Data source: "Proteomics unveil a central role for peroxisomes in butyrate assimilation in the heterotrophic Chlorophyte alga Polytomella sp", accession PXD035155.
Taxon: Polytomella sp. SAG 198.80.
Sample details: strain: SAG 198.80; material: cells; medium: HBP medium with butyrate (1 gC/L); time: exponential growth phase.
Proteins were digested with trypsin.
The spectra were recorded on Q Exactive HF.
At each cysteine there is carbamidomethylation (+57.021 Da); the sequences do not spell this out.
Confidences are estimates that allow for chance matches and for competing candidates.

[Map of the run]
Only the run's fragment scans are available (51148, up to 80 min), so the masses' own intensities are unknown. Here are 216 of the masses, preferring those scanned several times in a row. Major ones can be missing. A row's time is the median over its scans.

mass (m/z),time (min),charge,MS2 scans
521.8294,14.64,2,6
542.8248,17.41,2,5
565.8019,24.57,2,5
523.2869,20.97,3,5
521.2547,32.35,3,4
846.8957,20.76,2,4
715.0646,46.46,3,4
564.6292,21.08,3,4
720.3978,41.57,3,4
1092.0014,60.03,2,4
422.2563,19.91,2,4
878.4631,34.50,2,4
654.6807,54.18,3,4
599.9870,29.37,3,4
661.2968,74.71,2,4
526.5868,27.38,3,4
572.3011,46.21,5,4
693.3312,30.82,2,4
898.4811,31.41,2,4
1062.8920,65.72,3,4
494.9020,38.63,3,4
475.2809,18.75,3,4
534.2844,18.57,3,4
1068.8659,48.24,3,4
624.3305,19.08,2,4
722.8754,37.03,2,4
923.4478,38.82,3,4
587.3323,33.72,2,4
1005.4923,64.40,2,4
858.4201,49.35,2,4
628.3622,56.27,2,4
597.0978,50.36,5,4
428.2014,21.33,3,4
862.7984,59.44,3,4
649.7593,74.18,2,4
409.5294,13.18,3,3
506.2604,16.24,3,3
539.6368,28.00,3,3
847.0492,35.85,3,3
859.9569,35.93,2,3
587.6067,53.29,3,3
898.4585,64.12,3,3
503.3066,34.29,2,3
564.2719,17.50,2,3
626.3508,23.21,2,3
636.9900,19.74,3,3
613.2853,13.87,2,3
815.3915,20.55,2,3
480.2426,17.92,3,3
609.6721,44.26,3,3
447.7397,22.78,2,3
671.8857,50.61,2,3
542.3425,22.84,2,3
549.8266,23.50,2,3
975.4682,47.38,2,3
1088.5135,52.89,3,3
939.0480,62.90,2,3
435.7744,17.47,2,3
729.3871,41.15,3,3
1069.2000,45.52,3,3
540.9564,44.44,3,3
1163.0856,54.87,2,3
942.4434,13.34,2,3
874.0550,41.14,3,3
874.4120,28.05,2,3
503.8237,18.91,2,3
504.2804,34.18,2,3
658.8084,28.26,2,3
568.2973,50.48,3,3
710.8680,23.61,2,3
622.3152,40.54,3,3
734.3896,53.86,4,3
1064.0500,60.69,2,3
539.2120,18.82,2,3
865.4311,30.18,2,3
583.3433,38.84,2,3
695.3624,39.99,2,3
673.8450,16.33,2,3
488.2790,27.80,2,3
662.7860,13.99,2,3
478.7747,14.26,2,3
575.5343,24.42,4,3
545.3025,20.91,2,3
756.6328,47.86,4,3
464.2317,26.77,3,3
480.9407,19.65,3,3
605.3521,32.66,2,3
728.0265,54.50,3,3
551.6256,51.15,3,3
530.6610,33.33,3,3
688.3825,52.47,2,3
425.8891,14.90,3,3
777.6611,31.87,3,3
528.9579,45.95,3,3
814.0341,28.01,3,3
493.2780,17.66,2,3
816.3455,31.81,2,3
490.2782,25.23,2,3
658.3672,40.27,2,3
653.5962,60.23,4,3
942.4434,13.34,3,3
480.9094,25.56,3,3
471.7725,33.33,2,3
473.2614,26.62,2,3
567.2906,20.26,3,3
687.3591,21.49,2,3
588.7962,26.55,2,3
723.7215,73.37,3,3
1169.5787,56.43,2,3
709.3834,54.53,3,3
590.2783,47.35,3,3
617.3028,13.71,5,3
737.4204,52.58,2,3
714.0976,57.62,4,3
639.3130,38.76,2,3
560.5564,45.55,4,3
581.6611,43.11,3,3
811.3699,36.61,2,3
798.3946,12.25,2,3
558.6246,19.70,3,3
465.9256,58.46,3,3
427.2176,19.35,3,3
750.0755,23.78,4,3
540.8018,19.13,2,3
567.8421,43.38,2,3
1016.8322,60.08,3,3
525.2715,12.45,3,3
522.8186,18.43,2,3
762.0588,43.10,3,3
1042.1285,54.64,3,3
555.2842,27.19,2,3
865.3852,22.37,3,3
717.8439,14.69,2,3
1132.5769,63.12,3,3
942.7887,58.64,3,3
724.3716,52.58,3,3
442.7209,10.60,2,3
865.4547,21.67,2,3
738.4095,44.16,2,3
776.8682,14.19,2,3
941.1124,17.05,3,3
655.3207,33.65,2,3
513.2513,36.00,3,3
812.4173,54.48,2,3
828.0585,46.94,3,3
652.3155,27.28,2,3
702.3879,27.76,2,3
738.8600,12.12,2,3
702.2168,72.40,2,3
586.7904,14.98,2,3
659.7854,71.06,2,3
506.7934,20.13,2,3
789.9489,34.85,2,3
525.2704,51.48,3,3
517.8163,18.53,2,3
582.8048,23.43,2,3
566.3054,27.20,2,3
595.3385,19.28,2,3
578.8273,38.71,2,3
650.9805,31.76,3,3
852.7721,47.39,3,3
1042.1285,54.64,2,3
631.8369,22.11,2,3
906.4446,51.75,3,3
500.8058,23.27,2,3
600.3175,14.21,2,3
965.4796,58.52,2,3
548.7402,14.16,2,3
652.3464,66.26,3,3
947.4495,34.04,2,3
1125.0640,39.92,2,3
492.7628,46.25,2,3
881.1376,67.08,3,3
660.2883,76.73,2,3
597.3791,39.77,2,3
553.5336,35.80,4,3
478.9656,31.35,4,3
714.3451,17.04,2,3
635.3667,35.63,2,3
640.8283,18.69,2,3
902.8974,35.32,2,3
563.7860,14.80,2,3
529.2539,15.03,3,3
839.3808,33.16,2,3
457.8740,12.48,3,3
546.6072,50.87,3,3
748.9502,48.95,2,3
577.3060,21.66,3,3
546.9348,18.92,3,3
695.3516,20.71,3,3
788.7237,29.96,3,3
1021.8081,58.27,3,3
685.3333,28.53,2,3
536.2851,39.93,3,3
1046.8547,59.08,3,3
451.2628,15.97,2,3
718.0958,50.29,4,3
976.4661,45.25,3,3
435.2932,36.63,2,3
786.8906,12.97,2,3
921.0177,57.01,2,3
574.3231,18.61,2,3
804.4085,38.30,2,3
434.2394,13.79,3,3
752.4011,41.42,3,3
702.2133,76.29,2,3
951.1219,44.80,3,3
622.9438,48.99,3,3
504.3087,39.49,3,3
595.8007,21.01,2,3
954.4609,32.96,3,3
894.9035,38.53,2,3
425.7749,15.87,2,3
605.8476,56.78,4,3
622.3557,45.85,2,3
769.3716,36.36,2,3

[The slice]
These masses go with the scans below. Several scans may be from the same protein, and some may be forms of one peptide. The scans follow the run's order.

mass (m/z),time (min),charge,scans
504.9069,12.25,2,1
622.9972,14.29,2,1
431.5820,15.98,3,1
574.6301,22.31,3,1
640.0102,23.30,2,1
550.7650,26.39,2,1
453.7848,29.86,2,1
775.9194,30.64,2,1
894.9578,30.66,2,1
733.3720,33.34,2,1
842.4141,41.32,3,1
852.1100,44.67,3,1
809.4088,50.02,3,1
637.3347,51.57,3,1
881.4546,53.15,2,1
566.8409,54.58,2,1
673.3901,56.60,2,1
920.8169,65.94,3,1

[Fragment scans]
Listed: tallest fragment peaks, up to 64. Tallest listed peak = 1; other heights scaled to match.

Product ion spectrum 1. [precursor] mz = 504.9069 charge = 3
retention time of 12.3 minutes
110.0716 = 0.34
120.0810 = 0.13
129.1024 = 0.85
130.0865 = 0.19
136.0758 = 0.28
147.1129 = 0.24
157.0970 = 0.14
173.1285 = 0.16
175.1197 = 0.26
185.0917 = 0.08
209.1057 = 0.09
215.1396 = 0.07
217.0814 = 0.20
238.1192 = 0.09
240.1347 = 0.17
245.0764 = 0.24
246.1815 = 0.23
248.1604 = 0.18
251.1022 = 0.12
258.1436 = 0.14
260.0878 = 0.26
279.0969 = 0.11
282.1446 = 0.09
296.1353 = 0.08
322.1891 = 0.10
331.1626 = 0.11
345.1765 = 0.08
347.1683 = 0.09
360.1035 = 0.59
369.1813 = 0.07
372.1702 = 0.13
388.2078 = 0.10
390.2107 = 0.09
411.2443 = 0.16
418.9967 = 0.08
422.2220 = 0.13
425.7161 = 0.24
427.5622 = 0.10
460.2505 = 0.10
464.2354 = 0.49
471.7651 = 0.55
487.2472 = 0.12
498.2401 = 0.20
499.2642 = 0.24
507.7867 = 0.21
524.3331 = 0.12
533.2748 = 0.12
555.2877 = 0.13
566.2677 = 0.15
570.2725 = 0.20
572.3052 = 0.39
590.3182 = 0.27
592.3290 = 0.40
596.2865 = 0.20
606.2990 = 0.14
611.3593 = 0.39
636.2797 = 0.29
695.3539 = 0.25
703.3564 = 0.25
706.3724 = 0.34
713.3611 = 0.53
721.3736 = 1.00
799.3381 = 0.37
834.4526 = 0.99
Fragment annotation: 147.11 y1, 248.16 y2, 464.24 y4, 592.33 y5, 721.37 y6, 834.45 y7, 499.26 y8++, 157.10 b2, 130.09 y1-NH3, 703.36 y6-H2O, 129.10 a2, 345.18 internal-EKS, 360.10 internal-DED, 136.08 imm(Y)
Top candidate: GVDEDYIEKSETK
Conf.: firm
Protein: thiamine diphosphokinase (PPAR00522_LOCUS13791, A0A7S0YIY0, Polytomella parva)

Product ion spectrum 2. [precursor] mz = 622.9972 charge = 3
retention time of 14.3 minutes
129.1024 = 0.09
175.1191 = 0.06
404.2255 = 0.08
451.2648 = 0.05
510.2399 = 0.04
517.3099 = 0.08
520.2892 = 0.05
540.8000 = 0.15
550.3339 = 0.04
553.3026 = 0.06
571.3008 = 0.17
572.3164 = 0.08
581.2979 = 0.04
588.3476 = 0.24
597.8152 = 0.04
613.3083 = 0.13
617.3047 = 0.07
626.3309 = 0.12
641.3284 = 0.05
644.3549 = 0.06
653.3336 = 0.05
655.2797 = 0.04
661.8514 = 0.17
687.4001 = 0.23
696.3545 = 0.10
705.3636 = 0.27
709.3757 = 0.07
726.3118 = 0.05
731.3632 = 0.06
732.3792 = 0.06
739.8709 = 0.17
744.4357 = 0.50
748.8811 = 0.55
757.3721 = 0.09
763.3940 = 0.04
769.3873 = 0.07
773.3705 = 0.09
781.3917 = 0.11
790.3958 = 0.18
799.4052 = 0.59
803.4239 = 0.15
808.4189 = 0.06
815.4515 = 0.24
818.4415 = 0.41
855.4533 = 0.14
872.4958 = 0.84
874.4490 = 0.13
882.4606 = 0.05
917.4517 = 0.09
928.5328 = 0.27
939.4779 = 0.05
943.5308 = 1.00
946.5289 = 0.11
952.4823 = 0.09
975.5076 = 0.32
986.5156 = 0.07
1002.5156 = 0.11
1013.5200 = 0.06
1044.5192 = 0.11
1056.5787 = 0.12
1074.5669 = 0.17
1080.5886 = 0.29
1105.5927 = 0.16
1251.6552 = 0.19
Fragment annotation: 175.12 y1, 404.23 y4, 517.31 y5, 588.35 y6, 744.44 y8, 872.50 y9, 943.53 y10, 1080.59 y11, 540.80 y11++, 597.82 y12++, 1251.66 y13, 626.33 y13++, 661.85 y14++, 705.36 y15++, 748.88 y16++, 799.41 y17++, 732.38 b16++, 653.33 y14-NH3++, 696.35 y15-H2O++, 739.87 y16-H2O++, 790.40 y17-H2O++, 769.39 b9-H2O, 129.10 a2
Top candidate: GVITSSAGNHAQGVALSAAR
Conf.: firm
Protein: Threonine dehydratase (PPAR00522_LOCUS15171, A0A7S0YKJ5, Polytomella parva)

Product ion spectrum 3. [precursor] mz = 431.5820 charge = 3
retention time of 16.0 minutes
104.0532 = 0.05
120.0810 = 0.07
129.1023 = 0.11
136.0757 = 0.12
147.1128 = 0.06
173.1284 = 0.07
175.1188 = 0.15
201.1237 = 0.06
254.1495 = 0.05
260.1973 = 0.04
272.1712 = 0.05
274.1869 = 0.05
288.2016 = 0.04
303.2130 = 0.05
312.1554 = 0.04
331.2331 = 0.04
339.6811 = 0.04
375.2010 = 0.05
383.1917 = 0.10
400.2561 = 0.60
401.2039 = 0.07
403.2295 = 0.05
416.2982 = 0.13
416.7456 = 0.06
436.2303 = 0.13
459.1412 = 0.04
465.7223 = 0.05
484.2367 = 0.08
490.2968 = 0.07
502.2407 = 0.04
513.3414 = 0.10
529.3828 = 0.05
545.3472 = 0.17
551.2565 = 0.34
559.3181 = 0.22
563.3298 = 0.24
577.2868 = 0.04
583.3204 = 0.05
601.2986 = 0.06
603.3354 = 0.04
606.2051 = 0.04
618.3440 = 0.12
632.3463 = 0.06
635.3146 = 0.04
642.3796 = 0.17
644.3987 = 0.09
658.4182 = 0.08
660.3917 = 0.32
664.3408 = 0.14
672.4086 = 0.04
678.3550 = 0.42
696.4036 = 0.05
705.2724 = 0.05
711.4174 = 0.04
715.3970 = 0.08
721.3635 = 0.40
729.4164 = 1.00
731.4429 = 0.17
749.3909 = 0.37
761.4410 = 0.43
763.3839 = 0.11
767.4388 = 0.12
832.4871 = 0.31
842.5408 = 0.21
Fragment annotation: 175.12 y1, 303.21 y2, 416.30 y3, 529.38 y4, 658.42 y5, 842.54 y7, 490.30 y8++, 635.31 b6
Top candidate: SPEHLAEILKR
Conf.: good
Protein: Threonine dehydratase (PPAR00522_LOCUS15171, A0A7S0YKJ5, Polytomella parva)

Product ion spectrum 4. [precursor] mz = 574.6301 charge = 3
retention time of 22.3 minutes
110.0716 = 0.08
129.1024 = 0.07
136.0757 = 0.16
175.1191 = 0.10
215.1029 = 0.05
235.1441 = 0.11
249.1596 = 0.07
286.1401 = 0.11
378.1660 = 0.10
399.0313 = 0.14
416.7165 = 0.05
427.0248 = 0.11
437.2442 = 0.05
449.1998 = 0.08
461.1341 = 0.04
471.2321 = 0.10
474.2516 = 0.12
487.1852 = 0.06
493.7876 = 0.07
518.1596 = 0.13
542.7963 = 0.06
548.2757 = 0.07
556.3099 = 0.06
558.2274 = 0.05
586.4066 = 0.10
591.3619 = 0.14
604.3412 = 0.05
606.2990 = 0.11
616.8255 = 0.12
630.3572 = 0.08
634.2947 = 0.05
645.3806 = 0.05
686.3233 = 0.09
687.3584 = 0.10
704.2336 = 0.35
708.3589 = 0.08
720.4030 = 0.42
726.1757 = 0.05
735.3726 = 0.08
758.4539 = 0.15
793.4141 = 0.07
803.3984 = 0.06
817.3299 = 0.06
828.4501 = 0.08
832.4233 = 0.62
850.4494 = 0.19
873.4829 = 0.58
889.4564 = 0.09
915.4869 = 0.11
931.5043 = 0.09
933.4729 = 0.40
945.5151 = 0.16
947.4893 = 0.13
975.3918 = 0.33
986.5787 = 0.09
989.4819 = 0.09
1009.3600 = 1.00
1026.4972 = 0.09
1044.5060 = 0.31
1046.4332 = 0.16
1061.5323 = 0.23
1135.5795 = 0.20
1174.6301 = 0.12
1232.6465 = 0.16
Fragment annotation: 604.34 y5, 735.37 y6, 832.42 y7, 416.72 y7++, 933.47 y8, 1061.53 y9, 1174.63 y10, 378.17 b3, 548.28 b5, 129.10 y1-H2O, 1044.51 y9-NH3, 803.40 y14-NH3++, 235.14 a2, 286.14 internal-DVA, 487.19 internal-PMEE, 558.23 internal-PMEEA, 686.32 internal-PMEEAK, 136.08 imm(Y)
Top candidate: VYDVAIQTPMEEAKK
Conf.: firm
Protein: Threonine dehydratase (PPAR00522_LOCUS15171, A0A7S0YKJ5, Polytomella parva)

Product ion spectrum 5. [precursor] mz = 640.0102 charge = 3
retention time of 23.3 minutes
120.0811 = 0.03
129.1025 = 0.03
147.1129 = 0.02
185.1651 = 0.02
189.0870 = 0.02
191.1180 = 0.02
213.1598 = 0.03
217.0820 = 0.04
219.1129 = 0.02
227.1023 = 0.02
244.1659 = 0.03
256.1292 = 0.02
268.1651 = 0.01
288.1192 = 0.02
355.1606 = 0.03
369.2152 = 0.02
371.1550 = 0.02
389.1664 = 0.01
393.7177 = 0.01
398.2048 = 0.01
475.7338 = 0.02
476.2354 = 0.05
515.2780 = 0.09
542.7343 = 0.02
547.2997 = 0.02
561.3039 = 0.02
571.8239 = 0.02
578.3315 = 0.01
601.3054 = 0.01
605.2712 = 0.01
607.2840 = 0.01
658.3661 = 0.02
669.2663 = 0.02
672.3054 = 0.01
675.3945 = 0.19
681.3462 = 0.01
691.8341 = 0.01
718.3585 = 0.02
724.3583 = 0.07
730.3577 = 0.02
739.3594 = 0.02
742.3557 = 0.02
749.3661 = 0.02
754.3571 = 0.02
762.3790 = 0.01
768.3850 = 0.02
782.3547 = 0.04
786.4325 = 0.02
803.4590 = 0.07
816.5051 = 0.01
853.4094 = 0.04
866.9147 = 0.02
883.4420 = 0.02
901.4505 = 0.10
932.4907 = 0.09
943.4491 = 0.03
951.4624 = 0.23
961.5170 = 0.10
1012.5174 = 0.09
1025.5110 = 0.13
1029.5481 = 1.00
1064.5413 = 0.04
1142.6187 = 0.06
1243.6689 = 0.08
Fragment annotation: 147.11 y1, 675.39 y6, 803.46 y7, 932.49 y8, 1029.55 y9, 515.28 y9++, 571.82 y10++, 1243.67 y11, 217.08 b2, 288.12 b3, 389.17 b4, 129.10 y1-H2O, 658.37 y6-NH3, 786.43 y7-NH3, 393.72 y7-NH3++, 1012.52 y9-NH3, 371.16 b4-H2O, 189.09 a2, 191.12 internal-AF-CO, 219.11 internal-AF, 227.10 internal-PE, 355.16 internal-PEQ, 120.08 imm(F)
Top candidate: SEATLATTIPEQPGAFRK isolated at M+1
Conf.: firm
Protein: Threonine dehydratase (PPAR00522_LOCUS15171, A0A7S0YKJ5, Polytomella parva)

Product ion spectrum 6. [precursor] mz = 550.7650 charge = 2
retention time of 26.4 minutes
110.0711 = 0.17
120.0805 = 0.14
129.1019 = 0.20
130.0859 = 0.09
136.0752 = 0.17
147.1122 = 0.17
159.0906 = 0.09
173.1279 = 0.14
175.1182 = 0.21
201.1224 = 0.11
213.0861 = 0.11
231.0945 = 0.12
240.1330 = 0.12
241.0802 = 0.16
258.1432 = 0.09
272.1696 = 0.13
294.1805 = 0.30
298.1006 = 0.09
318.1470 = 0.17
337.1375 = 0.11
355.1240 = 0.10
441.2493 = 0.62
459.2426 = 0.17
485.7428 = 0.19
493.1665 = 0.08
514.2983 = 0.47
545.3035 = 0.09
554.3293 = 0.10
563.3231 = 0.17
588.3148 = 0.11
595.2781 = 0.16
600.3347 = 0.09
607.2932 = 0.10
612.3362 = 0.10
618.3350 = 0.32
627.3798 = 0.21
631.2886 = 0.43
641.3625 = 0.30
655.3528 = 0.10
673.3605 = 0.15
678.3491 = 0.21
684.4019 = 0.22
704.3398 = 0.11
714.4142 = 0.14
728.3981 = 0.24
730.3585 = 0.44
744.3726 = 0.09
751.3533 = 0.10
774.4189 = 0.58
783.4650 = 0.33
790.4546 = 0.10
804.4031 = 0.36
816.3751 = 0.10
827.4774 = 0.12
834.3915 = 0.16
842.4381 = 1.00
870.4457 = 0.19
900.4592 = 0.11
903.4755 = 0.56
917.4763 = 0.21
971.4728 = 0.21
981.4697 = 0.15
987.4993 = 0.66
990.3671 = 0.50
Fragment annotation: 147.11 y1, 294.18 y2, 441.25 y3, 554.33 y4, 641.36 y5, 728.40 y6, 842.44 y8, 971.47 y9, 129.10 y1-H2O, 130.09 y1-NH3, 241.08 b2-H2O, 298.10 b3-H2O, 355.12 b4-H2O, 231.09 a2, 120.08 imm(F)
Top candidate: EEGGSSIFFK
Conf.: firm
Protein: Mitochondrial carrier protein (PPAR00522_LOCUS22733, A0A7S0YRZ3, Polytomella parva)

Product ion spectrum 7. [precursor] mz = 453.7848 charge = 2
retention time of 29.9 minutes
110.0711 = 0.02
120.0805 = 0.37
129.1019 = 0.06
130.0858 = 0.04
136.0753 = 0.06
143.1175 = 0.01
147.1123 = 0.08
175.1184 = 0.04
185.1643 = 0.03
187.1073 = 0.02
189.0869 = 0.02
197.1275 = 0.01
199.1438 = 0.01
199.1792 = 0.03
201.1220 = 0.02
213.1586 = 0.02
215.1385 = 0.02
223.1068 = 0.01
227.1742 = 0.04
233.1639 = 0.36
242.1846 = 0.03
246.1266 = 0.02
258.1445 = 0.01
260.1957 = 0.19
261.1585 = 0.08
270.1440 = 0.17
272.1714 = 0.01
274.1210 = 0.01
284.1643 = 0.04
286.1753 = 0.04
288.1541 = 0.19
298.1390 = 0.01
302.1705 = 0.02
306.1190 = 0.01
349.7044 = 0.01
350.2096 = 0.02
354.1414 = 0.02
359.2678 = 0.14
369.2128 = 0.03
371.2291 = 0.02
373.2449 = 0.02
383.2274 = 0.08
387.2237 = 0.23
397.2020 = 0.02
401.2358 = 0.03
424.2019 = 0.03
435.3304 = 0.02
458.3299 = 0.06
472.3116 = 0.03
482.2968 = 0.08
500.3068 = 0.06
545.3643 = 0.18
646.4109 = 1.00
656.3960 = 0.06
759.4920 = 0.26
Fragment annotation: 147.11 y1, 260.20 y2, 359.27 y3, 458.33 y4, 545.36 y5, 646.41 y6, 759.49 y7, 261.16 b2, 129.10 y1-H2O, 130.09 y1-NH3, 242.18 y2-H2O, 233.16 a2, 185.16 internal-VL-CO, 187.11 internal-SV, 189.09 internal-TS, 197.13 internal-LT-H2O, 199.14 internal-VV, 213.16 internal-VL, 215.14 internal-LT, 270.14 internal-TSV-H2O, 286.18 internal-SVV, 288.15 internal-TSV, 302.17 internal-LTS, 387.22 internal-TSVV, 401.24 internal-LTSV, 120.08 imm(F)
Top candidate: FLTSVVLK
Conf.: firm
Protein: Mitochondrial carrier protein (PPAR00522_LOCUS22733, A0A7S0YRZ3, Polytomella parva)

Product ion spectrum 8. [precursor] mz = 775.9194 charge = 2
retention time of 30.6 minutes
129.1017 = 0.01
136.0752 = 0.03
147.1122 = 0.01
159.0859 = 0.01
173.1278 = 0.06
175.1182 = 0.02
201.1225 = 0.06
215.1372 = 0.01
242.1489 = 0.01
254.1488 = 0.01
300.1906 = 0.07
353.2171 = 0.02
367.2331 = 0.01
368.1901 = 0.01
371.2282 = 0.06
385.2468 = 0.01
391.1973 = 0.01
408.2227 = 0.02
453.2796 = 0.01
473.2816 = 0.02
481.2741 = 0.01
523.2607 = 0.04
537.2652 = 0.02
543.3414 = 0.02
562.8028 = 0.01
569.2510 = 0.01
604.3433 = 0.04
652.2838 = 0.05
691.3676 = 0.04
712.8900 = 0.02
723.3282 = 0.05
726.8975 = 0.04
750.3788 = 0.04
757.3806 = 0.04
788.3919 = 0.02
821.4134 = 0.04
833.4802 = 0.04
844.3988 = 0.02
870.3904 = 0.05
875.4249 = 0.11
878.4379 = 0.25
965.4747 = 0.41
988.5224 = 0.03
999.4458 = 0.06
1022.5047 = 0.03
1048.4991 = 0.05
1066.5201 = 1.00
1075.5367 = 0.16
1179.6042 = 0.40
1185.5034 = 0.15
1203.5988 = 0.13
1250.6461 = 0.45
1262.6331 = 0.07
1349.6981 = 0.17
Fragment annotation: 175.12 y1, 523.26 y4, 750.38 y6, 821.41 y7, 878.44 y8, 965.47 y9, 1066.52 y10, 1179.60 y11, 1250.65 y12, 1349.70 y13, 201.12 b2, 300.19 b3, 371.23 b4, 1048.50 y10-H2O, 353.22 b4-H2O, 173.13 a2, 215.14 internal-IT
Top candidate: TVVAITSGANINFSR isolated at M+1
Conf.: firm
Protein: Threonine dehydratase (PPAR00522_LOCUS15171, A0A7S0YKJ5, Polytomella parva)

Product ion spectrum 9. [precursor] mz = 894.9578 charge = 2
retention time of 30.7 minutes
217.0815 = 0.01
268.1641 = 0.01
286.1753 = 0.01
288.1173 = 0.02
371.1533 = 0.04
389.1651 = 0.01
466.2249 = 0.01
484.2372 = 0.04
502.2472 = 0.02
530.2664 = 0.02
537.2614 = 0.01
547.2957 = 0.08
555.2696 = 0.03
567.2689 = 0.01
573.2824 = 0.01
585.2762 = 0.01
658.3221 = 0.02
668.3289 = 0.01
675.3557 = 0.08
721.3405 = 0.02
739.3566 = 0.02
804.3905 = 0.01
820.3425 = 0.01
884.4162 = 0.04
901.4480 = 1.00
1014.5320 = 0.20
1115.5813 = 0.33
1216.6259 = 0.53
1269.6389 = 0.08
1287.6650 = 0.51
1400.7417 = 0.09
Fragment annotation: 547.30 y5, 675.36 y6, 804.39 y7, 901.45 y8, 1014.53 y9, 1115.58 y10, 1216.63 y11, 1287.67 y12, 1400.74 y13, 217.08 b2, 288.12 b3, 389.17 b4, 502.25 b5, 573.28 b6, 530.27 y5-NH3, 658.32 y6-NH3, 884.42 y8-NH3, 1269.64 y12-H2O, 371.15 b4-H2O, 484.24 b5-H2O, 555.27 b6-H2O, 268.16 internal-ATL-H2O, 286.18 internal-ATL
Top candidate: SEATLATTIPEQPGAFR
Conf.: firm
Protein: Threonine dehydratase (PPAR00522_LOCUS15171, A0A7S0YKJ5, Polytomella parva)

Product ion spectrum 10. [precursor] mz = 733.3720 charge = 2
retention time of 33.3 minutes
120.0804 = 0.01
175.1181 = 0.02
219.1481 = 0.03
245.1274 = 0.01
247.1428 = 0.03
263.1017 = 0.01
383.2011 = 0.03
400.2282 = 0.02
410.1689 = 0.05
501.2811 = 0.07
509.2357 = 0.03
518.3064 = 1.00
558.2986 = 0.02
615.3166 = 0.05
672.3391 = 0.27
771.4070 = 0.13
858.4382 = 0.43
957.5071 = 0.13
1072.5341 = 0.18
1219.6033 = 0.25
Fragment annotation: no ion series assigned
Top candidate: no reliable match

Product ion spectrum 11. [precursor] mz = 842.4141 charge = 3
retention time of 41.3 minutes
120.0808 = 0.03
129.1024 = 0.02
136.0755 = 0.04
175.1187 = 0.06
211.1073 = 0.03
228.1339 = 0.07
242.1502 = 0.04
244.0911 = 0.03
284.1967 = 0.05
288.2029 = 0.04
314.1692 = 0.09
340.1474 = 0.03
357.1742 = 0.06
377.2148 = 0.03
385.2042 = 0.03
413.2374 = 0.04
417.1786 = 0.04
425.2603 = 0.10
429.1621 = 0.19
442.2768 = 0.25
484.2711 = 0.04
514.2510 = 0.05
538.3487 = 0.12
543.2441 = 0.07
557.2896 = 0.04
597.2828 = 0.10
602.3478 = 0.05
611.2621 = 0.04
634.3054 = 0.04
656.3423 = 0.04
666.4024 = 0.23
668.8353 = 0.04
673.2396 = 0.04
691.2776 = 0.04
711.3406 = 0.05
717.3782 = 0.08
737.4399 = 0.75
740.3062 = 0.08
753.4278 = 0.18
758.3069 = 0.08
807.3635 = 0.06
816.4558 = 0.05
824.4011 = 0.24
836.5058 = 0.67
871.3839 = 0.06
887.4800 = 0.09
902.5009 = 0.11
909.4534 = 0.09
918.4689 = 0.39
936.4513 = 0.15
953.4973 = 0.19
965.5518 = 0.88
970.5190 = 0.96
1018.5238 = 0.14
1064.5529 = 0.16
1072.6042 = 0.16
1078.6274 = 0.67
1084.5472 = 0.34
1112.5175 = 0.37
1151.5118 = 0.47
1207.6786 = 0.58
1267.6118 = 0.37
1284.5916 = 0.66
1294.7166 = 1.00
Fragment annotation: 175.12 y1, 288.20 y2, 425.26 y3, 538.35 y4, 666.40 y5, 737.44 y6, 836.51 y7, 965.55 y8, 1078.63 y9, 1207.68 y10, 1294.72 y11, 918.47 y16++, 228.13 b2, 357.17 b3, 543.24 b5, 211.11 b2-NH3, 340.15 b3-NH3, 673.24 b6-NH3, 242.15 internal-QL, 244.09 internal-NE, 429.16 internal-PTDD
Top candidate: LNEADM(ox)PTDDLSELEVAQLHLR
Conf.: firm
Protein: Threonine dehydratase (PPAR00522_LOCUS15171, A0A7S0YKJ5, Polytomella parva)
Further peaks fit a co-eluting peptide: AEIVALNPGVDLDNIK, 2+, precursor 840.96. Ions: 314.17 b3, 413.24 b4, 602.35 y5, 717.38 y6, 970.52 y9

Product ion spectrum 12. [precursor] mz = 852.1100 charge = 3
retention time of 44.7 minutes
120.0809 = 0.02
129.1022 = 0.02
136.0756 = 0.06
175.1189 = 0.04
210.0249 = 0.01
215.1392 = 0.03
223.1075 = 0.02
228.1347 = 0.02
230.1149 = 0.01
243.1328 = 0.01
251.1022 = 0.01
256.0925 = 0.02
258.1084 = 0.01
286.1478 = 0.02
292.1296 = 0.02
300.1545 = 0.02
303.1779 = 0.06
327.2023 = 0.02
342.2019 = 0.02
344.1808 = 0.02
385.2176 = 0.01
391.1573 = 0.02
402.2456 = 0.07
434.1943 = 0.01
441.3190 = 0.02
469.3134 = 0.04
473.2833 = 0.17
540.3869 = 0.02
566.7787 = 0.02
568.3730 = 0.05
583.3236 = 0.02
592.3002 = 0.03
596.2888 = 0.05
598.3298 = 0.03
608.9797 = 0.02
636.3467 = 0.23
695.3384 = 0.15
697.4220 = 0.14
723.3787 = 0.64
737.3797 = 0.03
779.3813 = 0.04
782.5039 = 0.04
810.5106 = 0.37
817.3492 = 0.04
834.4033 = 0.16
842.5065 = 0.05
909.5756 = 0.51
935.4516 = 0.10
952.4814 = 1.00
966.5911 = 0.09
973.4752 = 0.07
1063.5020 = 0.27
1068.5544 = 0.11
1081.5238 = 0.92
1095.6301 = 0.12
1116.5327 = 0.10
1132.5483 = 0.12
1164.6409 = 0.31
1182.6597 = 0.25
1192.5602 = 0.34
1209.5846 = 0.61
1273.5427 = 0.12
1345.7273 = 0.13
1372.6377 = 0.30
Fragment annotation: 175.12 y1, 303.18 y2, 402.25 y3, 473.28 y4, 636.35 y5, 723.38 y6, 952.48 y8, 1081.52 y9, 1209.58 y10, 1372.64 y11, 469.31 b5, 568.37 b6, 697.42 b7, 810.51 b8, 909.58 b9, 966.59 b10, 1095.63 b11, 1182.66 b12, 1345.73 b13, 286.15 y2-NH3, 385.22 y3-NH3, 834.40 y7-NH3, 935.45 y8-NH3, 1063.50 y9-H2O, 1192.56 y10-NH3, 596.29 y10-H2O++, 583.32 b12-NH3++, 441.32 a5, 540.39 a6, 215.14 internal-EL-CO, 223.11 internal-SY-CO, 228.13 internal-VQ, 230.11 internal-TQ, 243.13 internal-EL, 251.10 internal-SY, 258.11 internal-QE, 292.13 internal-YQ, 327.20 internal-GGIV, 342.20 internal-IVE, 136.08 imm(Y)
Top candidate: KLGGIVELVGESYQETQSYAVQR
Conf.: firm
Protein: Threonine dehydratase (PPAR00522_LOCUS15171, A0A7S0YKJ5, Polytomella parva)

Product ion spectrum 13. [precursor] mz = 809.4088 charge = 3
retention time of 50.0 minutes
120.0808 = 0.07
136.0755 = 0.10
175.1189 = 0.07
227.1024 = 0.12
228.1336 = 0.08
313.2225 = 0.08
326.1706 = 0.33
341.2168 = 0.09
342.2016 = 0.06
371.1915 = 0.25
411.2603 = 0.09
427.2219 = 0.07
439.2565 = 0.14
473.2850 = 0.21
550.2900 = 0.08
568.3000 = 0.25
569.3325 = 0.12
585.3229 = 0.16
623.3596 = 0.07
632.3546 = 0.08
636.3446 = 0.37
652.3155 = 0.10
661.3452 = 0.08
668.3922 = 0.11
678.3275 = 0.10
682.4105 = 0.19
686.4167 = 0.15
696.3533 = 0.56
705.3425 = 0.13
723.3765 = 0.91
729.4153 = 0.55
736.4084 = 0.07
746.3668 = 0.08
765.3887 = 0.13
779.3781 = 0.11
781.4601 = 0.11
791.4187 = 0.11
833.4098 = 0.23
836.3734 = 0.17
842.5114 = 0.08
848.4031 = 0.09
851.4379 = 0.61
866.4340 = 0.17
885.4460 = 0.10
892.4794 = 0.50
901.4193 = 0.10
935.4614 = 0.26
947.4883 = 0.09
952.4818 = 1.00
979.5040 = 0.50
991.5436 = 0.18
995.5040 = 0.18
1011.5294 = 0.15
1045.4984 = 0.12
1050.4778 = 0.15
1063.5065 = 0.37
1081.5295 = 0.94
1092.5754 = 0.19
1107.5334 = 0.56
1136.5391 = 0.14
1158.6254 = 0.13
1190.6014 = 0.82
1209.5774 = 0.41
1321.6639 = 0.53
Compared with scan 12, this peptide measures about 128.10 Da lighter. Shared peaks include that scan's y1, y4, y5, y6, y8, y9 and y10. Moved by the same mass: that scan's b5 to 341.22 (b4 here), b7 to 569.33 (b6 here), b8 to 682.41 (b7 here).
Fragment annotation: 175.12 y1, 473.29 y4, 636.34 y5, 723.38 y6, 851.44 y7, 952.48 y8, 1081.53 y9, 1209.58 y10, 228.13 b3, 341.22 b4, 569.33 b6, 682.41 b7, 935.46 y8-NH3, 1063.51 y9-H2O, 313.22 a4, 342.20 internal-IVE, 136.08 imm(Y)
Top candidate: LGGIVELVGESYQETQSYAVQR
Conf.: firm
Protein: Threonine dehydratase (PPAR00522_LOCUS15171, A0A7S0YKJ5, Polytomella parva)

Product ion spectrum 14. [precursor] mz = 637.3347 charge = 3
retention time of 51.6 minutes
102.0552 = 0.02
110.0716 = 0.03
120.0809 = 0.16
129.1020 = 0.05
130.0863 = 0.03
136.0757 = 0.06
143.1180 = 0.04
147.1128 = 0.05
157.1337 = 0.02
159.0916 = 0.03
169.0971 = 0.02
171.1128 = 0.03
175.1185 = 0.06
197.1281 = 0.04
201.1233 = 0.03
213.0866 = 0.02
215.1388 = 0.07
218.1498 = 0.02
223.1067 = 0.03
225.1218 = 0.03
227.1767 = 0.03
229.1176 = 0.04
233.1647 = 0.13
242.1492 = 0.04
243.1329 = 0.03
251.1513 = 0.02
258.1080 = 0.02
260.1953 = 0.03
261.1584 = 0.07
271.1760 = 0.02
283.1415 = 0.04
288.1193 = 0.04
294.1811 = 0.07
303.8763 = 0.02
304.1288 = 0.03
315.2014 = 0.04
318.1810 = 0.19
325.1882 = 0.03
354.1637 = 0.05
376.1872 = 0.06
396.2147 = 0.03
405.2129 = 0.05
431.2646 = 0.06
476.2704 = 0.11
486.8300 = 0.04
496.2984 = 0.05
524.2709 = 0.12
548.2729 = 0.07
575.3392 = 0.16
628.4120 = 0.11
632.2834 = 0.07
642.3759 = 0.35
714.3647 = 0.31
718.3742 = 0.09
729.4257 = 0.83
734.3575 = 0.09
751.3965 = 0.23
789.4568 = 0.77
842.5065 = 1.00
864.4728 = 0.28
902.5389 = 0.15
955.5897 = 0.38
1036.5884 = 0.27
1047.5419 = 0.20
Fragment annotation: 147.11 y1, 294.18 y2, 524.27 y4, 751.40 y6, 864.47 y7, 261.16 b2, 376.19 b3, 548.27 b5, 718.37 b7, 129.10 y1-H2O, 130.09 y1-NH3, 405.21 y3-H2O, 233.16 a2, 102.06 imm(E), 120.08 imm(F)
Top candidate: FLDTAIGAAGELNLTEFK
Conf.: firm
Protein: Threonine dehydratase (PPAR00522_LOCUS15171, A0A7S0YKJ5, Polytomella parva)
Further peaks fit a co-eluting peptide: GLFIISPTGVLR, 2+, precursor 636.89. Ions: 171.11 b2, 175.12 y1, 318.18 b3, 431.26 b4, 729.43 y7, 842.51 y8, 955.59 y9

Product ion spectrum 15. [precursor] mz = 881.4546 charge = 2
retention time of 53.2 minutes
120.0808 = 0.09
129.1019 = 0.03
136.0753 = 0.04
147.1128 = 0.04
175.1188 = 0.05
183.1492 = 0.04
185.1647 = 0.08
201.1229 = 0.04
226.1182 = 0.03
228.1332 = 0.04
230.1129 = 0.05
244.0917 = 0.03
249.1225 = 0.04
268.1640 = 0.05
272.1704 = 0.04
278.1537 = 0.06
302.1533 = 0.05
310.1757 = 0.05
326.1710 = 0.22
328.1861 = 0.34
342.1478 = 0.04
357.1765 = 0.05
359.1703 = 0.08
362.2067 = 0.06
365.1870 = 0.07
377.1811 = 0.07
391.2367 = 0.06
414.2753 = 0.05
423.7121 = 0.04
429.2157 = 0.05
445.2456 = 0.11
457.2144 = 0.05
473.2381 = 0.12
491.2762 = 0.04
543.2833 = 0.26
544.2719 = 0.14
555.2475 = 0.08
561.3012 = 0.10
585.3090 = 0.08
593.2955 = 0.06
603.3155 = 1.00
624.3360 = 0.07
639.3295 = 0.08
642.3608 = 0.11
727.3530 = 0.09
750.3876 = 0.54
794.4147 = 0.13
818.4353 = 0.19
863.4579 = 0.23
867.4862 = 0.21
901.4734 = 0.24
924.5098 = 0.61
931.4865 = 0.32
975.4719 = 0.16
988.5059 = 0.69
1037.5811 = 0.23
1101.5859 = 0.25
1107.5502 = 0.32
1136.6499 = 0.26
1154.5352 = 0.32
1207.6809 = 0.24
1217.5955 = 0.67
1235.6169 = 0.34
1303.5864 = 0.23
Fragment annotation: 147.11 y1, 278.15 y2, 391.24 y3, 603.32 y5, 750.39 y6, 328.19 b3, 129.10 y1-H2O, 585.31 y5-H2O, 1217.60 y10-NH3, 310.18 b3-H2O, 639.33 b6-NH3, 185.16 a2, 326.17 internal-PDL, 357.18 internal-DQL, 457.21 internal-PDLM, 473.24 internal-LFPD, 120.08 imm(F)
Top candidate: LVDLSQDQLFPDLMK
Conf.: firm
Protein: thiamine diphosphokinase (PPAR00522_LOCUS13791, A0A7S0YIY0, Polytomella parva)

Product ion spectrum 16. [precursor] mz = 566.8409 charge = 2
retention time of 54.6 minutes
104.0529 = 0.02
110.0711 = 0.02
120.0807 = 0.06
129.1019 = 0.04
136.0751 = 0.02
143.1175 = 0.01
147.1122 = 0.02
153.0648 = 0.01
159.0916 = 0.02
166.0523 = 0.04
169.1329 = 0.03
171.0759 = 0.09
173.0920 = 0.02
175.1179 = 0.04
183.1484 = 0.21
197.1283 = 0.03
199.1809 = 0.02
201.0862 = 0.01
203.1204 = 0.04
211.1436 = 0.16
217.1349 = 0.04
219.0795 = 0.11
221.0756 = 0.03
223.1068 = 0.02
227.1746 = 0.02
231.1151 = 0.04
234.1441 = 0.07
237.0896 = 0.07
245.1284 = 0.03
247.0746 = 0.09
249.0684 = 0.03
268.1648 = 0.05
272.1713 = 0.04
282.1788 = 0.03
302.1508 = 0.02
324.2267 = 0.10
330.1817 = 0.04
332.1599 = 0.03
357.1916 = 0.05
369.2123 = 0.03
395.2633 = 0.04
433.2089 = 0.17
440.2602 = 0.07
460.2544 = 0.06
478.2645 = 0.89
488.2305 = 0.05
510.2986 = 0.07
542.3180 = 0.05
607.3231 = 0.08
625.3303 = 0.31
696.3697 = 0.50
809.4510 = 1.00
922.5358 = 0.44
Fragment annotation: 147.11 y1, 234.14 y2, 478.26 y4, 625.33 y5, 696.37 y6, 809.45 y7, 922.54 y8, 510.30 y9++, 211.14 b2, 324.23 b3, 129.10 y1-H2O, 460.25 y4-H2O, 607.32 y5-H2O, 183.15 a2, 199.18 internal-LL-CO, 217.13 internal-FP-CO, 227.17 internal-LL, 245.13 internal-FP, 332.16 internal-PFS, 395.26 internal-PLLA, 120.08 imm(F)
Top candidate: LPLLAFPFSK
Conf.: firm
Protein: thiamine diphosphokinase (PPAR00522_LOCUS13791, A0A7S0YIY0, Polytomella parva)

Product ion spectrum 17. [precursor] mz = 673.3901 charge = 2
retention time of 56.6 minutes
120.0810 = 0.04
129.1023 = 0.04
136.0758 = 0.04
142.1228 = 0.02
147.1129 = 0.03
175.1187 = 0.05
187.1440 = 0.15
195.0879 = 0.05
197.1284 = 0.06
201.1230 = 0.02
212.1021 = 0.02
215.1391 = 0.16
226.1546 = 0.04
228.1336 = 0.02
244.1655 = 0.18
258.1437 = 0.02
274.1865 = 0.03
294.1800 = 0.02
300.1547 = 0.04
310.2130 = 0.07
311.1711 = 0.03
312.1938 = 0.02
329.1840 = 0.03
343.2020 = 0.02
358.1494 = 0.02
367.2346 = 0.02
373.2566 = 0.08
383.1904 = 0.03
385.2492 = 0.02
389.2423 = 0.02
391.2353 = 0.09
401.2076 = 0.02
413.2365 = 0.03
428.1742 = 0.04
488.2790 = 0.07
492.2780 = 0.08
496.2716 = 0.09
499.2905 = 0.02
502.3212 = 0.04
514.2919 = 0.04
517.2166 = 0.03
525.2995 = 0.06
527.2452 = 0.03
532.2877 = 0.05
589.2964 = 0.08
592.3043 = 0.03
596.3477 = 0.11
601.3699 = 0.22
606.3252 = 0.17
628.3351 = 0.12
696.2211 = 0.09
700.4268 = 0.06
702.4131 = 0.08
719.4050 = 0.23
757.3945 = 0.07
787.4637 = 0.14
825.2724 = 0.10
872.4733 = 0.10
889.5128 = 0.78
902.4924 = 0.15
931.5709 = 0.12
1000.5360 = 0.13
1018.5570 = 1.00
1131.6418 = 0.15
Fragment annotation: 147.11 y1, 244.17 y2, 391.24 y3, 492.28 y4, 606.33 y5, 719.41 y6, 889.51 y8, 1018.56 y9, 1131.64 y10, 215.14 b2, 514.29 b5, 129.10 y1-H2O, 226.15 y2-H2O, 589.30 y5-NH3, 197.13 b2-H2O, 310.21 b3-H2O, 496.27 b5-H2O, 187.14 a2, 228.13 internal-LN, 300.15 internal-IEG, 311.17 internal-LNT-H2O, 329.18 internal-LNT, 413.24 internal-IEGL, 120.08 imm(F)
Top candidate: LTIEGLLNTFPK
Conf.: firm
Protein: Coatomer subunit delta (PPAR00522_LOCUS19927, A0A6U0YUR0, Polytomella parva)

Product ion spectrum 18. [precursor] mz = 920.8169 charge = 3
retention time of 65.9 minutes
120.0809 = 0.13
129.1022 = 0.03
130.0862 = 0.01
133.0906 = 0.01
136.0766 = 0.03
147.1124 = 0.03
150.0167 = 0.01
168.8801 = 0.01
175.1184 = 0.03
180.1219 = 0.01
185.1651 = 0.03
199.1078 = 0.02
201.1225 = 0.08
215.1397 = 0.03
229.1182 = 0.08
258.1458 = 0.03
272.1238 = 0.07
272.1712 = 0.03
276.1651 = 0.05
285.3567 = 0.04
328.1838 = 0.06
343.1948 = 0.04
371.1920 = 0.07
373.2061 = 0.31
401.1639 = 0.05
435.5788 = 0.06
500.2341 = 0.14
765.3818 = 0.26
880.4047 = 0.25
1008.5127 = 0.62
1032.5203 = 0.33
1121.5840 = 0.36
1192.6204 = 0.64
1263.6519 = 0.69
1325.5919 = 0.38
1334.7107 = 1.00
Fragment annotation: 175.12 y1, 276.17 y2, 765.38 y6, 880.40 y7, 1008.51 y8, 1121.58 y9, 1192.62 y10, 1263.65 y11, 1334.71 y12, 229.12 b2, 328.18 b3, 500.23 b5, 201.12 a2, 272.12 internal-VDG, 343.19 internal-KDV, 371.19 internal-VDGV, 120.08 imm(F)
Top candidate: DLVDGVVLVDNSSIAAAIKDVFNETR
Conf.: good
Protein: Threonine dehydratase (PPAR00522_LOCUS15171, A0A7S0YKJ5, Polytomella parva)

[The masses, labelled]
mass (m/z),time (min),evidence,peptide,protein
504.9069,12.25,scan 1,GVDEDYIEKSETK,thiamine diphosphokinase (A0A7S0YIY0)
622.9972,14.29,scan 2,GVITSSAGNHAQGVALSAAR,Threonine dehydratase (A0A7S0YKJ5)
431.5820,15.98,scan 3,SPEHLAEILKR,Threonine dehydratase (A0A7S0YKJ5)
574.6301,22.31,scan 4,VYDVAIQTPMEEAKK,Threonine dehydratase (A0A7S0YKJ5)
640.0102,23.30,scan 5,SEATLATTIPEQPGAFRK isolated at M+1,Threonine dehydratase (A0A7S0YKJ5)
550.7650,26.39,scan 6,EEGGSSIFFK,Mitochondrial carrier protein (A0A7S0YRZ3)
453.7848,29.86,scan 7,FLTSVVLK,Mitochondrial carrier protein (A0A7S0YRZ3)
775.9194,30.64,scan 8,TVVAITSGANINFSR isolated at M+1,Threonine dehydratase (A0A7S0YKJ5)
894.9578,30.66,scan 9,SEATLATTIPEQPGAFR,Threonine dehydratase (A0A7S0YKJ5)
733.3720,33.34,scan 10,unknown,-
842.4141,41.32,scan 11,LNEADM(ox)PTDDLSELEVAQLHLR,Threonine dehydratase (A0A7S0YKJ5)
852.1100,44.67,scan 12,KLGGIVELVGESYQETQSYAVQR,Threonine dehydratase (A0A7S0YKJ5)
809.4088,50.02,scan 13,LGGIVELVGESYQETQSYAVQR,Threonine dehydratase (A0A7S0YKJ5)
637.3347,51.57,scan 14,FLDTAIGAAGELNLTEFK,Threonine dehydratase (A0A7S0YKJ5)
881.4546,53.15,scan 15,LVDLSQDQLFPDLMK,thiamine diphosphokinase (A0A7S0YIY0)
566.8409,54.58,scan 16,LPLLAFPFSK,thiamine diphosphokinase (A0A7S0YIY0)
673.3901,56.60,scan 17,LTIEGLLNTFPK,Coatomer subunit delta (A0A6U0YUR0)
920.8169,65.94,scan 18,DLVDGVVLVDNSSIAAAIKDVFNETR,Threonine dehydratase (A0A7S0YKJ5)

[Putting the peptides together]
- Scans 1, 15 and 16: 3 peptides of thiamine diphosphokinase (PPAR00522_LOCUS13791, A0A7S0YIY0, Polytomella parva). These scans cover residues 2-14, 17-26 and 111-125 of its 416 residues.
- Scans 2, 3, 4, 5, 8, 9, 11, 12, 13, 14 and 18: 11 peptides of Threonine dehydratase (PPAR00522_LOCUS15171, A0A7S0YKJ5, Polytomella parva). These scans cover residues 119-133, 175-194, 217-239, 354-379, 406-420, 434-469 and 490-522 of its 622 residues.
- Scans 6 and 7: 2 peptides of Mitochondrial carrier protein (PPAR00522_LOCUS22733, A0A7S0YRZ3, Polytomella parva). These scans cover residues 74-81 and 227-236 of its 272 residues.